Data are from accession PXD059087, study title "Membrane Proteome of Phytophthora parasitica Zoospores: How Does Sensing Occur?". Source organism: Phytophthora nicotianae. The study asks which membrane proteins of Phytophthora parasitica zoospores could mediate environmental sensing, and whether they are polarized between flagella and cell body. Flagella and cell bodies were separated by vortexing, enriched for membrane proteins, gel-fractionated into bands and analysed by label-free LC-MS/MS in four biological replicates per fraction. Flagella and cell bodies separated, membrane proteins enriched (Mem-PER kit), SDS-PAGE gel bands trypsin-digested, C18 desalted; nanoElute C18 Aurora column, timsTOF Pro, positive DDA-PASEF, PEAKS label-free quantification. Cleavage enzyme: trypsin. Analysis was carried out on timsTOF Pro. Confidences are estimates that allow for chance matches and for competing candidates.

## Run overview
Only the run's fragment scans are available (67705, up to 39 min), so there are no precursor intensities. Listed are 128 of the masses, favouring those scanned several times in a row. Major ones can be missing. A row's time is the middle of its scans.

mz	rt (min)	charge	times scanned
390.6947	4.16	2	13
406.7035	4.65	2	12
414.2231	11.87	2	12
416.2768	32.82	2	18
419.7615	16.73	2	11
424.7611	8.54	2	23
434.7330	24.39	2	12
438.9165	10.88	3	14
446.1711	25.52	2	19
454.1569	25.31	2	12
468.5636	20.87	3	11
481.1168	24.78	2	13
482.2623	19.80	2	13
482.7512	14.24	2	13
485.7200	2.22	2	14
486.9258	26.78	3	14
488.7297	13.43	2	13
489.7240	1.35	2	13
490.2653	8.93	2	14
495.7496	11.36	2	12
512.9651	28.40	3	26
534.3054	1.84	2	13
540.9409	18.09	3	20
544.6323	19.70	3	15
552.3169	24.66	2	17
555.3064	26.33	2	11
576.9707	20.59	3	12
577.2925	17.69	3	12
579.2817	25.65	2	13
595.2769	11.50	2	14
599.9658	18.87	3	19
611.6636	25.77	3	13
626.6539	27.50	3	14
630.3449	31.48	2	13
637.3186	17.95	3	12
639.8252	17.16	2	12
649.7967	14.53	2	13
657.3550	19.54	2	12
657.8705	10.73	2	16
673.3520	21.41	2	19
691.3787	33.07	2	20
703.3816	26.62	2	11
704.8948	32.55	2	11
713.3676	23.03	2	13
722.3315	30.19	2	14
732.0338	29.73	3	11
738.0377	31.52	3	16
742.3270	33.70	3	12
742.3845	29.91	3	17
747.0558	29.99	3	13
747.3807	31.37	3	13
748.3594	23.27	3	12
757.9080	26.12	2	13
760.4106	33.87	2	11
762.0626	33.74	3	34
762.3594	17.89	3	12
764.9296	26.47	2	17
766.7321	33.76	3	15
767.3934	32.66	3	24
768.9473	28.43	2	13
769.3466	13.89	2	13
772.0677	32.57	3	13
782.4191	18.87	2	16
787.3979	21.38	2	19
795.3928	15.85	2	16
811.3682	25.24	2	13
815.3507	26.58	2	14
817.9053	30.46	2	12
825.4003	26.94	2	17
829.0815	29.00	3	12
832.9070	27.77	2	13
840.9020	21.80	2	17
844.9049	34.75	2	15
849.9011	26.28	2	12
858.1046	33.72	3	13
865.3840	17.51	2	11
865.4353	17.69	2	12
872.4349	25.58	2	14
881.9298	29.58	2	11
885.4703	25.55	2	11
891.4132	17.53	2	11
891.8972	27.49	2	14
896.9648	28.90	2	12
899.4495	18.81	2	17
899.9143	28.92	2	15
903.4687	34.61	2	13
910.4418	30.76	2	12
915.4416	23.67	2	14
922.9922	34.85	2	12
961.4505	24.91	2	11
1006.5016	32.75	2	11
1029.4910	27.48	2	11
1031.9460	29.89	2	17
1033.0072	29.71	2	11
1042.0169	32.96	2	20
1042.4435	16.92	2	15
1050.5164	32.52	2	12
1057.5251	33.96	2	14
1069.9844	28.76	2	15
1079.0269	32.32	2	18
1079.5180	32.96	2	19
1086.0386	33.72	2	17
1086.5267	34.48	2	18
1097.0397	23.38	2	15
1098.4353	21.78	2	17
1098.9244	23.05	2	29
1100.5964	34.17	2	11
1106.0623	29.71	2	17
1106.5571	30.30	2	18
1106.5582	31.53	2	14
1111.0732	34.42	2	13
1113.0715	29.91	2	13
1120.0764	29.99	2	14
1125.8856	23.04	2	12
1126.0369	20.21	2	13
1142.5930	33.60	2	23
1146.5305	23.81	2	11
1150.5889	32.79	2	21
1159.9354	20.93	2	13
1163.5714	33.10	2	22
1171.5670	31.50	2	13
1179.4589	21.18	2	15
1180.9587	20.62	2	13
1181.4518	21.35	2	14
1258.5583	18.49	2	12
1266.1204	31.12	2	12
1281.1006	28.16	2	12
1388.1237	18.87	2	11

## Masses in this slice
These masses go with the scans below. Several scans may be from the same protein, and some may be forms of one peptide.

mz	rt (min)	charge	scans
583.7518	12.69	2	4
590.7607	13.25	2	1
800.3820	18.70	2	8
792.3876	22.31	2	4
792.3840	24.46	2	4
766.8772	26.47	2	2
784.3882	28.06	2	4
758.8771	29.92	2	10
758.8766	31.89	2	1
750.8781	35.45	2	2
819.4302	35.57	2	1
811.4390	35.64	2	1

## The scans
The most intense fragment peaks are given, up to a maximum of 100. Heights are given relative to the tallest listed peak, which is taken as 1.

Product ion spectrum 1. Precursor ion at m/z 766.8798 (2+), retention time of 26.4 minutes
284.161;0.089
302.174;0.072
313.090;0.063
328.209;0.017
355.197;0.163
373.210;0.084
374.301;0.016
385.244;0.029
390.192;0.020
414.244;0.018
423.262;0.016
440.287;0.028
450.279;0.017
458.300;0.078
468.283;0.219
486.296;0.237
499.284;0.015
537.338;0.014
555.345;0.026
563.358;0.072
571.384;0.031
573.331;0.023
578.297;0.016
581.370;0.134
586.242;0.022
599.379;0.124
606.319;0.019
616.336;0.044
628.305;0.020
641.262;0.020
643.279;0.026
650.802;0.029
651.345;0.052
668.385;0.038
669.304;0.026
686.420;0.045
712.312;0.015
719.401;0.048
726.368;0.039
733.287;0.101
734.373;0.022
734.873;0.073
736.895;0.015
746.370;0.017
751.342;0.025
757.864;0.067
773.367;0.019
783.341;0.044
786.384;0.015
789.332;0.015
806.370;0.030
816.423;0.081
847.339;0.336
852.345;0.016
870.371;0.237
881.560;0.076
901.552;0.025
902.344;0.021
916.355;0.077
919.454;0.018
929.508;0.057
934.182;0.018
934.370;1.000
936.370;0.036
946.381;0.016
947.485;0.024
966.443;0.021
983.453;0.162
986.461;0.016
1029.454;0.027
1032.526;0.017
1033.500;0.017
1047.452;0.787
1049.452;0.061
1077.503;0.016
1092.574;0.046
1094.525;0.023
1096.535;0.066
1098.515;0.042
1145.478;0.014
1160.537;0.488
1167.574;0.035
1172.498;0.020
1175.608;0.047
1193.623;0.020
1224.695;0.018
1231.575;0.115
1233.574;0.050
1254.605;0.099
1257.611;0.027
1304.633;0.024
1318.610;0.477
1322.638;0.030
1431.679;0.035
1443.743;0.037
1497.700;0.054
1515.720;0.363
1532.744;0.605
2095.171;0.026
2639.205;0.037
Best candidate: TLSALLSNM(ox)M(ox)YEK
How sure: confident
Source protein: Proteasome subunit beta (L914_12222, W2KWS1)
Peaks accounted for: 733.29 y5, 847.34 y6, 934.37 y7, 1047.45 y8, 1160.54 y9, 1231.58 y10, 1318.61 y11, 1431.68 y12, 302.17 b3, 373.21 b4, 486.30 b5, 599.38 b6, 686.42 b7, 947.49 b9, 1094.53 b10, 783.34 y6-CH4SO, 870.37 y7-CH4SO, 916.36 y7-H2O, 983.45 y8-CH4SO, 1029.45 y8-H2O, 1096.54 y9-CH4SO, 1167.57 y10-CH4SO, 1254.61 y11-CH4SO, 650.80 y11-H2O++, 284.16 b3-H2O, 355.20 b4-H2O, 468.28 b5-H2O, 581.37 b6-H2O, 1077.50 b10-NH3, 1322.64 b12-CH4SO, 458.30 a5, 571.38 a6, 734.87 p-CH4SO++, 757.86 p-H2O++, 1532.74 p, 385.24 internal LSAL

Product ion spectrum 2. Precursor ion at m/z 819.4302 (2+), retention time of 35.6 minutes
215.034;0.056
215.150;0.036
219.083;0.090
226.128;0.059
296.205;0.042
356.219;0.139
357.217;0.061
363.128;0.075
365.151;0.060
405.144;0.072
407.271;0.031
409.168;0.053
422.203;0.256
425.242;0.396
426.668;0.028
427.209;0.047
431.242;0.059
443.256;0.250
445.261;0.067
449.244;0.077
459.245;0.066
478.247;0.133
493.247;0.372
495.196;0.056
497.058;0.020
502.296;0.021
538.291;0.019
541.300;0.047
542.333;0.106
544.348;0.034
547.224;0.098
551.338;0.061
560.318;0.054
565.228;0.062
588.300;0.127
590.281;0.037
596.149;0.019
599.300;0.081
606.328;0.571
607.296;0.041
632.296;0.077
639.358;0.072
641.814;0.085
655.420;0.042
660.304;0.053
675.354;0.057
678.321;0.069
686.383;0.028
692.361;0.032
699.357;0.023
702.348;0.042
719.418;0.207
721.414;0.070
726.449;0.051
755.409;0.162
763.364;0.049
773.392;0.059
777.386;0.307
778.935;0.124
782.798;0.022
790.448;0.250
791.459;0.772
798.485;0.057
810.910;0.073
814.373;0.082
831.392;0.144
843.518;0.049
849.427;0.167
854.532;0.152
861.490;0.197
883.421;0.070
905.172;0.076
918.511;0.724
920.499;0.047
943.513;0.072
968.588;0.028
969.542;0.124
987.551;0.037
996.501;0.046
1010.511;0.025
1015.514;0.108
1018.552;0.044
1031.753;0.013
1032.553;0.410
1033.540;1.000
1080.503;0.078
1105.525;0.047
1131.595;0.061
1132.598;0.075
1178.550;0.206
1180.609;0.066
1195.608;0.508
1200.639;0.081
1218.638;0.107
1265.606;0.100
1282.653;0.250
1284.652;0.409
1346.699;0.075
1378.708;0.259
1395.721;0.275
Best candidate: (ac)-SILSYNGAAIIAM(ox)AGK
How sure: confident
Source protein: Proteasome subunit beta (L914_12222, W2KWS1)
Peaks accounted for: 422.20 y4, 493.25 y5, 606.33 y6, 719.42 y7, 790.45 y8, 861.49 y9, 431.24 y9++, 918.51 y10, 1195.61 y12, 1282.65 y13, 641.81 y13++, 1395.72 y14, 356.22 b3, 443.26 b4, 777.39 b7, 1032.55 b10, 542.33 y6-CH4SO, 655.42 y7-CH4SO, 726.45 y8-CH4SO, 1265.61 y13-NH3, 1378.71 y14-NH3, 425.24 b4-H2O, 588.30 b5-H2O, 702.35 b6-H2O, 831.39 b8-NH3, 1015.51 b10-NH3, 810.91 p-NH3++

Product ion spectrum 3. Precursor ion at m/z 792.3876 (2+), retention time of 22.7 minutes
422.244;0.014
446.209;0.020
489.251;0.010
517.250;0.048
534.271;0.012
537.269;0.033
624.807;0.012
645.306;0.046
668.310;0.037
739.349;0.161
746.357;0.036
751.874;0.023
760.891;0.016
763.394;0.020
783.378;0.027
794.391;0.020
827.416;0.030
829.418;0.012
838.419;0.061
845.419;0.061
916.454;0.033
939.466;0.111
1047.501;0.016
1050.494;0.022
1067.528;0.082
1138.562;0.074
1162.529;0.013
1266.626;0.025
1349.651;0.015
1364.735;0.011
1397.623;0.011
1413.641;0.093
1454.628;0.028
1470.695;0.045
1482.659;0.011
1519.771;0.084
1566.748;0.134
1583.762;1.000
Best candidate: LGM(ox)QAQTVAMDFQK
How sure: confident
Source protein: Proteasome subunit beta (L914_12222, W2KWS1)
Peaks accounted for: 422.24 y3, 537.27 y4, 668.31 y5, 739.35 y6, 838.42 y7, 939.47 y8, 1067.53 y9, 534.27 y9++, 1138.56 y10, 1266.63 y11, 1413.64 y12, 1470.70 y13, 446.21 b4, 517.25 b5, 645.31 b6, 746.36 b7, 845.42 b8, 916.45 b9, 1047.50 b10, 1162.53 b11, 1050.49 y9-NH3, 624.81 y11-H2O++, 1349.65 y12-CH4SO, 827.42 b8-H2O, 489.25 a5, 783.38 p-H2O++, 1583.76 p

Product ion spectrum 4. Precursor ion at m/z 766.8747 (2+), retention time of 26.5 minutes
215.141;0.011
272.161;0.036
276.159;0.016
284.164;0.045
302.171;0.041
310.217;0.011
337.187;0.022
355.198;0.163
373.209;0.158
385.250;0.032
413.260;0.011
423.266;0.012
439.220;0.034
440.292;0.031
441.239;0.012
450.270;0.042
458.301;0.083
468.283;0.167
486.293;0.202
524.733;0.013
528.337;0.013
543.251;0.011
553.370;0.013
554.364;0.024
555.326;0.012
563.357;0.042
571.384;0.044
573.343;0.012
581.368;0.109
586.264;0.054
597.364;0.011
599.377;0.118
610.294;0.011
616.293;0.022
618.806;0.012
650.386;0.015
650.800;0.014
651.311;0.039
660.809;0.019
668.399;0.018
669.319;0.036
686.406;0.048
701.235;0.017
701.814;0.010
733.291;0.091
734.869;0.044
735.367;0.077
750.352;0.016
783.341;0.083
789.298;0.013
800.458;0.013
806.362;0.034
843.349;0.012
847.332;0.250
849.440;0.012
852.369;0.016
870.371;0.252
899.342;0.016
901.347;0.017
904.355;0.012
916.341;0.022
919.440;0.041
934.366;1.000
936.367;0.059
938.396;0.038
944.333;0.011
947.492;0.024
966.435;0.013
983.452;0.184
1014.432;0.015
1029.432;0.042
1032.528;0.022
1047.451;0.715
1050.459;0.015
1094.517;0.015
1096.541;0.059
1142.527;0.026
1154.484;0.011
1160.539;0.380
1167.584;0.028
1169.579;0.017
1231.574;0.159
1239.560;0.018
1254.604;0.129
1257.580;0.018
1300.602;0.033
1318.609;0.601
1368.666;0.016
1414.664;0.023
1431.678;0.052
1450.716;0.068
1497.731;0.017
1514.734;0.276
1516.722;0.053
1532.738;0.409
Same precursor as scan 1 and at about the same time. Shared peaks include that scan's y5, y6, y7, y8, y9, y10, y11 and y12.
Best candidate: TLSALLSNM(ox)M(ox)YEK
How sure: confident
Source protein: Proteasome subunit beta (L914_12222, W2KWS1)
Peaks accounted for: 276.16 y2, 439.22 y3, 586.26 y4, 733.29 y5, 847.33 y6, 934.37 y7, 1047.45 y8, 1160.54 y9, 1231.57 y10, 616.29 y10++, 1318.61 y11, 1431.68 y12, 215.14 b2, 302.17 b3, 373.21 b4, 486.29 b5, 599.38 b6, 686.41 b7, 800.46 b8, 947.49 b9, 1094.52 b10, 1257.58 b11, 783.34 y6-CH4SO, 870.37 y7-CH4SO, 916.34 y7-H2O, 983.45 y8-CH4SO, 1029.43 y8-H2O, 1096.54 y9-CH4SO, 1142.53 y9-H2O, 1254.60 y11-CH4SO, 1300.60 y11-H2O, 650.80 y11-H2O++, 1414.66 y12-NH3, 284.16 b3-H2O, 355.20 b4-H2O, 468.28 b5-H2O, 581.37 b6-H2O, 668.40 b7-H2O, 1239.56 b11-H2O, 458.30 a5, 571.38 a6, 734.87 p-CH4SO++, 1532.74 p, 272.16 internal LSA, 735.37 p-CH4SO++ iso1

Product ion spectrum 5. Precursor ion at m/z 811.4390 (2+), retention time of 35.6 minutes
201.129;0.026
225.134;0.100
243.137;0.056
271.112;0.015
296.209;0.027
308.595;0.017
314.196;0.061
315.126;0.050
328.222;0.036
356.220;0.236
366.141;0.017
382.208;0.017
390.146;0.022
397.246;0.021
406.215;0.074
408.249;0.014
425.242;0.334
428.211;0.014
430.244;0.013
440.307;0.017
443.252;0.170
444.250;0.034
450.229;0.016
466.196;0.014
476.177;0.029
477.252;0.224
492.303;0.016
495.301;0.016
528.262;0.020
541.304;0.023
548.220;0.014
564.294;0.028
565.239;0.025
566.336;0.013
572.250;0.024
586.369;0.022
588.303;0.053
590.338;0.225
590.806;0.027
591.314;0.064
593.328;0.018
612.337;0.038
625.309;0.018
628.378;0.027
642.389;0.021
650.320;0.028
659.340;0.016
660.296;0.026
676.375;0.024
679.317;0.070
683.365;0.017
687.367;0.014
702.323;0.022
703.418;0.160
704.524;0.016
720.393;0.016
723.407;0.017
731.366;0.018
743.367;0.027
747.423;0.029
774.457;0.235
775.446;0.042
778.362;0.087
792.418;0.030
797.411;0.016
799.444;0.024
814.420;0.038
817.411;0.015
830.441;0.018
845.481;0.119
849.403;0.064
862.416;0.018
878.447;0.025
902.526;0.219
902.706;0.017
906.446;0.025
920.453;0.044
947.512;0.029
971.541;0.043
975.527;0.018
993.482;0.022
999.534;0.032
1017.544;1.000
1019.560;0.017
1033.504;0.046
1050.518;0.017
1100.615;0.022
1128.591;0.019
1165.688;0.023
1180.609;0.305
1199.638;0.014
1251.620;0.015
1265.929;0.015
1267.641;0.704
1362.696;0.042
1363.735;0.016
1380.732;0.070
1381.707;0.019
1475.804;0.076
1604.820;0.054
Compared with scan 2, this peptide measures about 15.98 Da lighter. Recurring here: that scan's b3 and b4. Moved by the same mass: scan 2's y4 to 406.22, y6 to 590.34, y8 to 774.46, y10 to 902.53.
Best candidate: (ac)-SILSYNGAAIIAMAGK
How sure: confident
Source protein: Proteasome subunit beta (L914_12222, W2KWS1)
Peaks accounted for: 406.22 y4, 477.25 y5, 590.34 y6, 703.42 y7, 774.46 y8, 902.53 y10, 243.14 b2, 356.22 b3, 443.25 b4, 999.53 y11-NH3, 625.31 y13-NH3++, 1362.70 y14-NH3, 1475.80 y15-NH3, 425.24 b4-H2O, 588.30 b5-H2O, 1128.59 b11-NH3, 1199.64 b12-NH3, 328.22 a3

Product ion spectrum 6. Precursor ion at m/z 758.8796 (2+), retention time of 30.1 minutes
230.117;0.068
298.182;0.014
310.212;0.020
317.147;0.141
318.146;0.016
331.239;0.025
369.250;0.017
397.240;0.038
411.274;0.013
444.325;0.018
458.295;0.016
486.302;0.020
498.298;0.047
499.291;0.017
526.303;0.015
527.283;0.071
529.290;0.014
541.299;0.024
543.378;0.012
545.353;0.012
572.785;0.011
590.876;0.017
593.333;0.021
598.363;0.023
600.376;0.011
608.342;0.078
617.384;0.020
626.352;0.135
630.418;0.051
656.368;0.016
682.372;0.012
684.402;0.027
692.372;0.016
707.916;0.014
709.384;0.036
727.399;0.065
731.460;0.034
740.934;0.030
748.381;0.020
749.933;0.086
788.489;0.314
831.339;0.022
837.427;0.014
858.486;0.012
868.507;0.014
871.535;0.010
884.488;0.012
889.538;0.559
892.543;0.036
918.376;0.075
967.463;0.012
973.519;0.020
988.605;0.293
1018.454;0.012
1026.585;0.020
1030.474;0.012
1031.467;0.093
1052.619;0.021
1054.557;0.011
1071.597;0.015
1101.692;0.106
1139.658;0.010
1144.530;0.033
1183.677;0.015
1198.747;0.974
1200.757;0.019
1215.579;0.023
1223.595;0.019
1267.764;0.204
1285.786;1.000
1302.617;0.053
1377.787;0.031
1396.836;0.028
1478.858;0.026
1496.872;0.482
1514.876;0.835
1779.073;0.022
Compared with scan 4, this peptide measures about 15.99 Da lighter. Recurring here: scan 4's b5. Shifted by that mass: that scan's y6 to 831.34, y7 to 918.38, y8 to 1031.47, y9 to 1144.53, y10 to 1215.58.
Best candidate: TLSALLSNM(ox)MYEK
How sure: tentative
Alternative assignments: TLSALLSNMM(ox)YEK - tentative
Source protein: Proteasome subunit beta (L914_12222, W2KWS1)
Peaks accounted for under the best match: 831.34 y6, 918.38 y7, 1031.47 y8, 1144.53 y9, 572.79 y9++, 1215.58 y10, 1302.62 y11, 486.30 b5, 967.46 y8-CH4SO, 1223.60 b11-H2O
Likely also present: TQSPIVTGTSVIALK [z=2] - 230.12 b2, 317.15 b3, 527.28 b5, 626.35 b6, 630.42 y6, 727.40 b7, 788.49 y8, 889.54 y9, 988.61 y10, 1101.69 y11, 1198.75 y12, 1285.79 y13

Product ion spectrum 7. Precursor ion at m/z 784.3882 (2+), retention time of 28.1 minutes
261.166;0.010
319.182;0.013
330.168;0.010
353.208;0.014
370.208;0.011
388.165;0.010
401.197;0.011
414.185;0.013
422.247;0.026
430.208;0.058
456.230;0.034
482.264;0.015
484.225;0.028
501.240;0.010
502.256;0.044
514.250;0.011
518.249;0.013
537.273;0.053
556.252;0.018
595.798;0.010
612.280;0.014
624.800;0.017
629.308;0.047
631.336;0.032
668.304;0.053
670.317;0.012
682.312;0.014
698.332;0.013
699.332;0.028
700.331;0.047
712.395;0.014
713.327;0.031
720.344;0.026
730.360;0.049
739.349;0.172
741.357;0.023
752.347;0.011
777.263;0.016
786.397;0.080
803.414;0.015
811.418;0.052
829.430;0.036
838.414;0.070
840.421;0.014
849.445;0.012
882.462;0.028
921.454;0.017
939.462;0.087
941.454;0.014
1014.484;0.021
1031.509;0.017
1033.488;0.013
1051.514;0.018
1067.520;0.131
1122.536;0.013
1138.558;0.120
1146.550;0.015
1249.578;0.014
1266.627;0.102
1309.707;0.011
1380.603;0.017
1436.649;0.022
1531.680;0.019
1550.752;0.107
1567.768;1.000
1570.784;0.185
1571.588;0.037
Against scan 3, the neutral mass is about 16.00 Da lighter. Recurring here: that scan's y4, y5, y6, y7, y8, y9, y10 and y11. Shifted by that mass: scan 3's b4 to 430.21, b5 to 501.24, b6 to 629.31, b7 to 730.36, b8 to 829.43.
Best candidate: LGMQAQTVAMDFQK
How sure: confident
Source protein: Proteasome subunit beta (L914_12222, W2KWS1)
Peaks accounted for: 422.25 y3, 537.27 y4, 668.30 y5, 739.35 y6, 838.41 y7, 939.46 y8, 1067.52 y9, 1138.56 y10, 1266.63 y11, 699.33 y12++, 430.21 b4, 501.24 b5, 629.31 b6, 730.36 b7, 829.43 b8, 1031.51 b10, 1146.55 b11, 921.45 y8-H2O, 1249.58 y11-NH3, 624.80 y11-H2O++, 1380.60 y12-NH3, 1436.65 y13-H2O, 484.23 b5-NH3, 612.28 b6-NH3, 713.33 b7-NH3, 811.42 b8-H2O, 882.46 b9-H2O, 1014.48 b10-NH3, 1567.77 p, 388.17 internal GMQA

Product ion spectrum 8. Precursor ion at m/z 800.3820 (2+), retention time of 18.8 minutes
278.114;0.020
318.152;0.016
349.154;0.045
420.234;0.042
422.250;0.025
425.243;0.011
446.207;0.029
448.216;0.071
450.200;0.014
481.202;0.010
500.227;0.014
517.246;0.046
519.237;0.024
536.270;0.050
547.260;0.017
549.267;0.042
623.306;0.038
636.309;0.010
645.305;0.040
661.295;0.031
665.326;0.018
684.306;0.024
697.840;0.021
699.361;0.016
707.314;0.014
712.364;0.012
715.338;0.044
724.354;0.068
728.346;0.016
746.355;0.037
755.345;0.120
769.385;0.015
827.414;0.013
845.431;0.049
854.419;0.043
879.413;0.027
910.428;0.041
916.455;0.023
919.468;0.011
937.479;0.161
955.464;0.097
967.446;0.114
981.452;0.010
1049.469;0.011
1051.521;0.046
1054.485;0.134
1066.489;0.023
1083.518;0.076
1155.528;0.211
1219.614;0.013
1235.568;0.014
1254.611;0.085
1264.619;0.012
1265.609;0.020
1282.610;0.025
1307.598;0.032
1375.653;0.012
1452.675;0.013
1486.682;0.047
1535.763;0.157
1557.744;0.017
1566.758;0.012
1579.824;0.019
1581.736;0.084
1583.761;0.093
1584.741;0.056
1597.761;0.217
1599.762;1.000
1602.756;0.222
Against scan 3, the neutral mass is about 15.99 Da heavier. Recurring here: that scan's b4, b5, b6, b7, b8, b9 and y3. Moved by the same mass: scan 3's y5 to 684.31, y6 to 755.35, y7 to 854.42, y8 to 955.46, y9 to 1083.52.
Best candidate: LGM(ox)QAQTVAM(ox)DFQK
How sure: confident
Source protein: Proteasome subunit beta (L914_12222, W2KWS1)
Peaks accounted for: 422.25 y3, 684.31 y5, 755.35 y6, 854.42 y7, 955.46 y8, 1083.52 y9, 1282.61 y11, 715.34 y12++, 1486.68 y13, 318.15 b3, 446.21 b4, 517.25 b5, 645.31 b6, 746.36 b7, 845.43 b8, 916.46 b9, 1066.49 y9-NH3, 1264.62 y11-H2O, 1265.61 y11-NH3, 500.23 b5-NH3, 728.35 b7-H2O, 827.41 b8-H2O, 1307.60 b12-H2O, 1599.76 p

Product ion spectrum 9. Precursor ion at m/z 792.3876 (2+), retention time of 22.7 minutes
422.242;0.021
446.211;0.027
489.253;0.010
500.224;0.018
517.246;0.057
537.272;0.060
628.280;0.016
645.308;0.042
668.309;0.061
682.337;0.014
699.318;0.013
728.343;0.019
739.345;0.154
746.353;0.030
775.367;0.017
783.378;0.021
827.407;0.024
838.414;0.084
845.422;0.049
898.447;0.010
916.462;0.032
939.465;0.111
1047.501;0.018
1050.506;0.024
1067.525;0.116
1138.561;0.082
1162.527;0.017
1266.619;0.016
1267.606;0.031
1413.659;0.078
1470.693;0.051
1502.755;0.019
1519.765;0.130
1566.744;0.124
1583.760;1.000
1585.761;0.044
Same precursor as scan 3 and at about the same time. Recurring here: scan 3's y5, y6, y7, y8, y9, y10, y11 and y12.
Best candidate: LGM(ox)QAQTVAMDFQK
How sure: confident
Source protein: Proteasome subunit beta (L914_12222, W2KWS1)
Peaks accounted for: 422.24 y3, 537.27 y4, 668.31 y5, 739.35 y6, 838.41 y7, 939.47 y8, 1067.53 y9, 1138.56 y10, 1266.62 y11, 1413.66 y12, 446.21 b4, 517.25 b5, 645.31 b6, 746.35 b7, 845.42 b8, 916.46 b9, 1047.50 b10, 1162.53 b11, 1050.51 y9-NH3, 500.22 b5-NH3, 628.28 b6-NH3, 728.34 b7-H2O, 827.41 b8-H2O, 898.45 b9-H2O, 489.25 a5, 783.38 p-H2O++, 1583.76 p

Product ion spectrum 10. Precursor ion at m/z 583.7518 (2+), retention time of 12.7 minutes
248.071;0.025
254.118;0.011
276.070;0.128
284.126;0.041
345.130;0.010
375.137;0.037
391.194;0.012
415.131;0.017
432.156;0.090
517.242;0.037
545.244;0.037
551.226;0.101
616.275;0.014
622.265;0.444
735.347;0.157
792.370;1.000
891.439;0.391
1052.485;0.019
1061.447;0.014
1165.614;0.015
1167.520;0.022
Best candidate: DC(cam)VGIAC(cam)DTR
How sure: confident
Source protein: Proteasome subunit beta (L914_12222, W2KWS1)
Peaks accounted for: 391.19 y3, 551.23 y4, 622.27 y5, 735.35 y6, 792.37 y7, 891.44 y8, 276.07 b2, 375.14 b3, 432.16 b4, 545.24 b5, 616.28 b6, 248.07 a2, 517.24 a5

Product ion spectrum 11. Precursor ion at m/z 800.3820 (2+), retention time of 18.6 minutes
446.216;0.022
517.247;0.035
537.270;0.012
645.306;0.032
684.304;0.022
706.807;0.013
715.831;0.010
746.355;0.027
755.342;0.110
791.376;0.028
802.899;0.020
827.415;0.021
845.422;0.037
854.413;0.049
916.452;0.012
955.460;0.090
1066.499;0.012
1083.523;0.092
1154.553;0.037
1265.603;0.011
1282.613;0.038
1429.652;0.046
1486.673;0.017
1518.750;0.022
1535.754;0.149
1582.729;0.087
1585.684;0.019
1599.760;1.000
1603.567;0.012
Same precursor as scan 8 and at about the same time. Recurring here: scan 8's b9, y5, y6, y7, y8, y9, y11 and y13.
Best candidate: LGM(ox)QAQTVAM(ox)DFQK
How sure: confident
Source protein: Proteasome subunit beta (L914_12222, W2KWS1)
Peaks accounted for: 537.27 y4, 684.30 y5, 755.34 y6, 854.41 y7, 955.46 y8, 1083.52 y9, 1154.55 y10, 1282.61 y11, 1429.65 y12, 1486.67 y13, 517.25 b5, 645.31 b6, 746.36 b7, 845.42 b8, 916.45 b9, 1066.50 y9-NH3, 827.42 b8-H2O, 791.38 p-H2O++, 1599.76 p

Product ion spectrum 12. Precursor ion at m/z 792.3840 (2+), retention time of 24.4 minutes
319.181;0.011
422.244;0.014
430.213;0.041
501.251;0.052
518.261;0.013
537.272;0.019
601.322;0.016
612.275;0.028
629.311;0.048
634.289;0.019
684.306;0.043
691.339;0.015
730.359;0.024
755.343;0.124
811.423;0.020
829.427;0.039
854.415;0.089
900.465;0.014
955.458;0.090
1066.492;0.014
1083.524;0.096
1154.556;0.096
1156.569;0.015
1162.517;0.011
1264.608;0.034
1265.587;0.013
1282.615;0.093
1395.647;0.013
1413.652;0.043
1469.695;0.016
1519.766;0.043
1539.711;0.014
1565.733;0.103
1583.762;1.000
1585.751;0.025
Same precursor as scan 3, but 2 min later. A modification may sit on another residue here, which would move the fragments between the two sites. Shared peaks include scan 3's y3, y4 and y12.
Best candidate: LGMQAQTVAM(ox)DFQK
How sure: confident
Source protein: Proteasome subunit beta (L914_12222, W2KWS1)
Peaks accounted for: 422.24 y3, 537.27 y4, 684.31 y5, 755.34 y6, 854.42 y7, 955.46 y8, 1083.52 y9, 1154.56 y10, 1282.62 y11, 1413.65 y12, 430.21 b4, 501.25 b5, 629.31 b6, 730.36 b7, 829.43 b8, 900.47 b9, 1066.49 y9-NH3, 1264.61 y11-H2O, 1265.59 y11-NH3, 1395.65 y12-H2O, 811.42 b8-H2O, 1583.76 p

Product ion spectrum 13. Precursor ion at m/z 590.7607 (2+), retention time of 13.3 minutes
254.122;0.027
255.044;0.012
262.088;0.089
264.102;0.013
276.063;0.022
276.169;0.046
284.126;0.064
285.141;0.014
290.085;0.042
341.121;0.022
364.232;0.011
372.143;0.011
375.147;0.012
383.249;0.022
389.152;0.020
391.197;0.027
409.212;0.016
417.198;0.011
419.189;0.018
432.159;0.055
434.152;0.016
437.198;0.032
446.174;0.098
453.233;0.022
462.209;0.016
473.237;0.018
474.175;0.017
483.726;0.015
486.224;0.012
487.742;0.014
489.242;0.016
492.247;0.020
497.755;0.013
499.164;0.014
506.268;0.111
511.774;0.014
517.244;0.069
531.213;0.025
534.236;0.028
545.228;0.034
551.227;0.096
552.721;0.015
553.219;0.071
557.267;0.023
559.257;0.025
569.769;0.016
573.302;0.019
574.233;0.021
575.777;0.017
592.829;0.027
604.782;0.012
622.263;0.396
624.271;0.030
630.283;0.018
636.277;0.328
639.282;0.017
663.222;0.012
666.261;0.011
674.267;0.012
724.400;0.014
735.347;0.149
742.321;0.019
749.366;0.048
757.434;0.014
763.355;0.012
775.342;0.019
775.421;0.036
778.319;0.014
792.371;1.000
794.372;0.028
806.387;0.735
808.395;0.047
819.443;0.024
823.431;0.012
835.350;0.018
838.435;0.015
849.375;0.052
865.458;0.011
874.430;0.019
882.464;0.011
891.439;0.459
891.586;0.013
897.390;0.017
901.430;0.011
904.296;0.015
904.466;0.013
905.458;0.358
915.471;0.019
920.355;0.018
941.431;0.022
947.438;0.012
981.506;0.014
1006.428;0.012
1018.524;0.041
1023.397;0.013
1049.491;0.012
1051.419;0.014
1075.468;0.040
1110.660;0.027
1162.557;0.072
Best candidate: no peptide assigned

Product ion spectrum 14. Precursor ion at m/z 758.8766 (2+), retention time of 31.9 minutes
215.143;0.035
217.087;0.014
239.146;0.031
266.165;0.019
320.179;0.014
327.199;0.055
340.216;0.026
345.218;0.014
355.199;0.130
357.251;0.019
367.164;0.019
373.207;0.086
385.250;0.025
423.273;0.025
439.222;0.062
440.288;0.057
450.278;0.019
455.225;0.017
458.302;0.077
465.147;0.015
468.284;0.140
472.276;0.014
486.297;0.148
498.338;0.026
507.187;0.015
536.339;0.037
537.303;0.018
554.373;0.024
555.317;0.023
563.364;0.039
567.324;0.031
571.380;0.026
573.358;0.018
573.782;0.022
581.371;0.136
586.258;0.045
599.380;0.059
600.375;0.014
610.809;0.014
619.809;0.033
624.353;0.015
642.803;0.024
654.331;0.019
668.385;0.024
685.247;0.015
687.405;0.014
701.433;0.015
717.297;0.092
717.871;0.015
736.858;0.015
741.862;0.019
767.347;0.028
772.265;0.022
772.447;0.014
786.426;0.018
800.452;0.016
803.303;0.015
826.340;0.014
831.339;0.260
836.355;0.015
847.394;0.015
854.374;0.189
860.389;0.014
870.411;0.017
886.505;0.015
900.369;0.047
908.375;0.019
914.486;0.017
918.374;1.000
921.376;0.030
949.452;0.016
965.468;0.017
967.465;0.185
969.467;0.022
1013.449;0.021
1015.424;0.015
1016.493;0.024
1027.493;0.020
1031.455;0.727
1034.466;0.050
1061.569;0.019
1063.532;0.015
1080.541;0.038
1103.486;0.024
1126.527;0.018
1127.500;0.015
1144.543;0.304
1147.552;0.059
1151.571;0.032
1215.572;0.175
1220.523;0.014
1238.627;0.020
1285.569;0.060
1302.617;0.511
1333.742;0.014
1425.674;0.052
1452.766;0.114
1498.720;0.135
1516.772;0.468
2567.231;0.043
Against scan 4, this peptide measures about 16.00 Da lighter. Shared peaks include that scan's b2, b4, b5, b6, b8, y3 and y4. Moved by the same mass: that scan's y5 to 717.30, y6 to 831.34, y7 to 918.37, y8 to 1031.46, y9 to 1144.54.
Best candidate: TLSALLSNMM(ox)YEK
How sure: confident
Source protein: Proteasome subunit beta (L914_12222, W2KWS1)
Peaks accounted for: 439.22 y3, 586.26 y4, 717.30 y5, 831.34 y6, 918.37 y7, 1031.46 y8, 1144.54 y9, 1215.57 y10, 1302.62 y11, 215.14 b2, 373.21 b4, 486.30 b5, 599.38 b6, 800.45 b8, 767.35 y6-CH4SO, 854.37 y7-CH4SO, 900.37 y7-H2O, 967.47 y8-CH4SO, 1013.45 y8-H2O, 1080.54 y9-CH4SO, 1126.53 y9-H2O, 1127.50 y9-NH3, 1285.57 y11-NH3, 642.80 y11-H2O++, 355.20 b4-H2O, 468.28 b5-H2O, 581.37 b6-H2O, 458.30 a5, 571.38 a6

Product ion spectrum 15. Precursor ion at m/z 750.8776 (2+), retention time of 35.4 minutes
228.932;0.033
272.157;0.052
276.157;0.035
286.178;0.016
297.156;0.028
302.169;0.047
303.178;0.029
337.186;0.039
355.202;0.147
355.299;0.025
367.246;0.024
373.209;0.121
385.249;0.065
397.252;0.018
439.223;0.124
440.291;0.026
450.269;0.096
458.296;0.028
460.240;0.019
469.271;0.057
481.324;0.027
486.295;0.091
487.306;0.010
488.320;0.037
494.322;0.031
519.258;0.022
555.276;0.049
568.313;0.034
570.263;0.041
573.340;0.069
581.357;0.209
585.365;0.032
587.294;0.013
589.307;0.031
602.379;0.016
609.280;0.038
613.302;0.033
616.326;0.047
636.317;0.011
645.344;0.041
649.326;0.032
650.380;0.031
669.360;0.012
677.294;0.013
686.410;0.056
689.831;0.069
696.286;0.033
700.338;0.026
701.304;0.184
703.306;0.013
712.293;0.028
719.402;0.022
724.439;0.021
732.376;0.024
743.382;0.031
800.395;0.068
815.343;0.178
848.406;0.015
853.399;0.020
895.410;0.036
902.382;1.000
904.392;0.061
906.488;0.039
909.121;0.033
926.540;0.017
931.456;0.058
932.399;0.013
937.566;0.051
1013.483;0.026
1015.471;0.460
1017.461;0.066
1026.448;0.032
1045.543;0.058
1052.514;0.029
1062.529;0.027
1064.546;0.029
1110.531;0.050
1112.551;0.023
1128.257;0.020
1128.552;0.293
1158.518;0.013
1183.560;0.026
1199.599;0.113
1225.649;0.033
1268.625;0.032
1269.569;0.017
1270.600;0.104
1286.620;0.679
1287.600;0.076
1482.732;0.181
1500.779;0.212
Against scan 14, this peptide measures about 16.00 Da lighter. Recurring here: that scan's b4, b5 and y3. Moved by the same mass: that scan's y4 to 570.26, y5 to 701.30, y6 to 815.34, y7 to 902.38, y8 to 1015.47.
Best candidate: TLSALLSNMMYEK
How sure: confident
Source protein: Proteasome subunit beta (L914_12222, W2KWS1)
Peaks accounted for: 276.16 y2, 439.22 y3, 570.26 y4, 701.30 y5, 815.34 y6, 902.38 y7, 1015.47 y8, 1128.55 y9, 1199.60 y10, 1286.62 y11, 302.17 b3, 373.21 b4, 486.30 b5, 686.41 b7, 1062.53 b10, 1110.53 y9-H2O, 1268.63 y11-H2O, 1269.57 y11-NH3, 355.20 b4-H2O, 581.36 b6-H2O, 385.25 internal LSAL

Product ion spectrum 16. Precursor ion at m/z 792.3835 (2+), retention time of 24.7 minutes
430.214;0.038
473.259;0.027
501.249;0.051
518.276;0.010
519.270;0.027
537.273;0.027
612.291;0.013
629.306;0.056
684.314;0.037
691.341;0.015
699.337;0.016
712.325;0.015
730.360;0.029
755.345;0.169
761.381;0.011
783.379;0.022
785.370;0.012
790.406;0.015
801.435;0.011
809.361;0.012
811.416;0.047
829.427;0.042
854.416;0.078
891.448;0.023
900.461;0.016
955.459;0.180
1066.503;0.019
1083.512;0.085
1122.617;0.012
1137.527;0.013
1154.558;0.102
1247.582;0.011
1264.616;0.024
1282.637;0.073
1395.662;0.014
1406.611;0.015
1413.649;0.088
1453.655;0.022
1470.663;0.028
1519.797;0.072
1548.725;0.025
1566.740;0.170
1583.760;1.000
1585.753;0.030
Same precursor as scan 12 and at about the same time. The peaks in common include that scan's y4, y5, y6, y7, y8, y9, y10 and y12.
Best candidate: LGMQAQTVAM(ox)DFQK
How sure: confident
Source protein: Proteasome subunit beta (L914_12222, W2KWS1)
Peaks accounted for: 537.27 y4, 684.31 y5, 755.35 y6, 854.42 y7, 955.46 y8, 1083.51 y9, 1154.56 y10, 1413.65 y12, 1470.66 y13, 430.21 b4, 501.25 b5, 629.31 b6, 730.36 b7, 829.43 b8, 900.46 b9, 691.34 y6-CH4SO, 1066.50 y9-NH3, 1137.53 y10-NH3, 1264.62 y11-H2O, 1395.66 y12-H2O, 1453.66 y13-NH3, 612.29 b6-NH3, 811.42 b8-H2O, 473.26 a5, 801.44 a8, 783.38 p-H2O++, 1583.76 p

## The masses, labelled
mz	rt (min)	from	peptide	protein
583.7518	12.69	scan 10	DC(cam)VGIAC(cam)DTR	Proteasome subunit beta (W2KWS1)
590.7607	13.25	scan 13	unknown	-
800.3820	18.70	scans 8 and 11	LGM(ox)QAQTVAM(ox)DFQK	Proteasome subunit beta (W2KWS1)
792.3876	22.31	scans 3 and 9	LGM(ox)QAQTVAMDFQK	Proteasome subunit beta (W2KWS1)
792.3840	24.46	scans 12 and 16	LGMQAQTVAM(ox)DFQK	Proteasome subunit beta (W2KWS1)
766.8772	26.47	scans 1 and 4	TLSALLSNM(ox)M(ox)YEK	Proteasome subunit beta (W2KWS1)
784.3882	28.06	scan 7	LGMQAQTVAMDFQK	Proteasome subunit beta (W2KWS1)
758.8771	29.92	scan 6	TLSALLSNM(ox)MYEK (site uncertain)	Proteasome subunit beta (W2KWS1)
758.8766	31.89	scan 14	TLSALLSNMM(ox)YEK	Proteasome subunit beta (W2KWS1)
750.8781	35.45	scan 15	TLSALLSNMMYEK	Proteasome subunit beta (W2KWS1)
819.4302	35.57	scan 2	(ac)-SILSYNGAAIIAM(ox)AGK	Proteasome subunit beta (W2KWS1)
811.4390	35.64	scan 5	(ac)-SILSYNGAAIIAMAGK	Proteasome subunit beta (W2KWS1)

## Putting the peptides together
- Scans 1, 2, 3, 4, 5, 6, 7, 8, 9, 10, 11, 12, 14, 15 and 16: 4 peptides of Proteasome subunit beta (L914_12222, W2KWS1). These scans cover residues 2-41 and 86-98 of its 204 residues.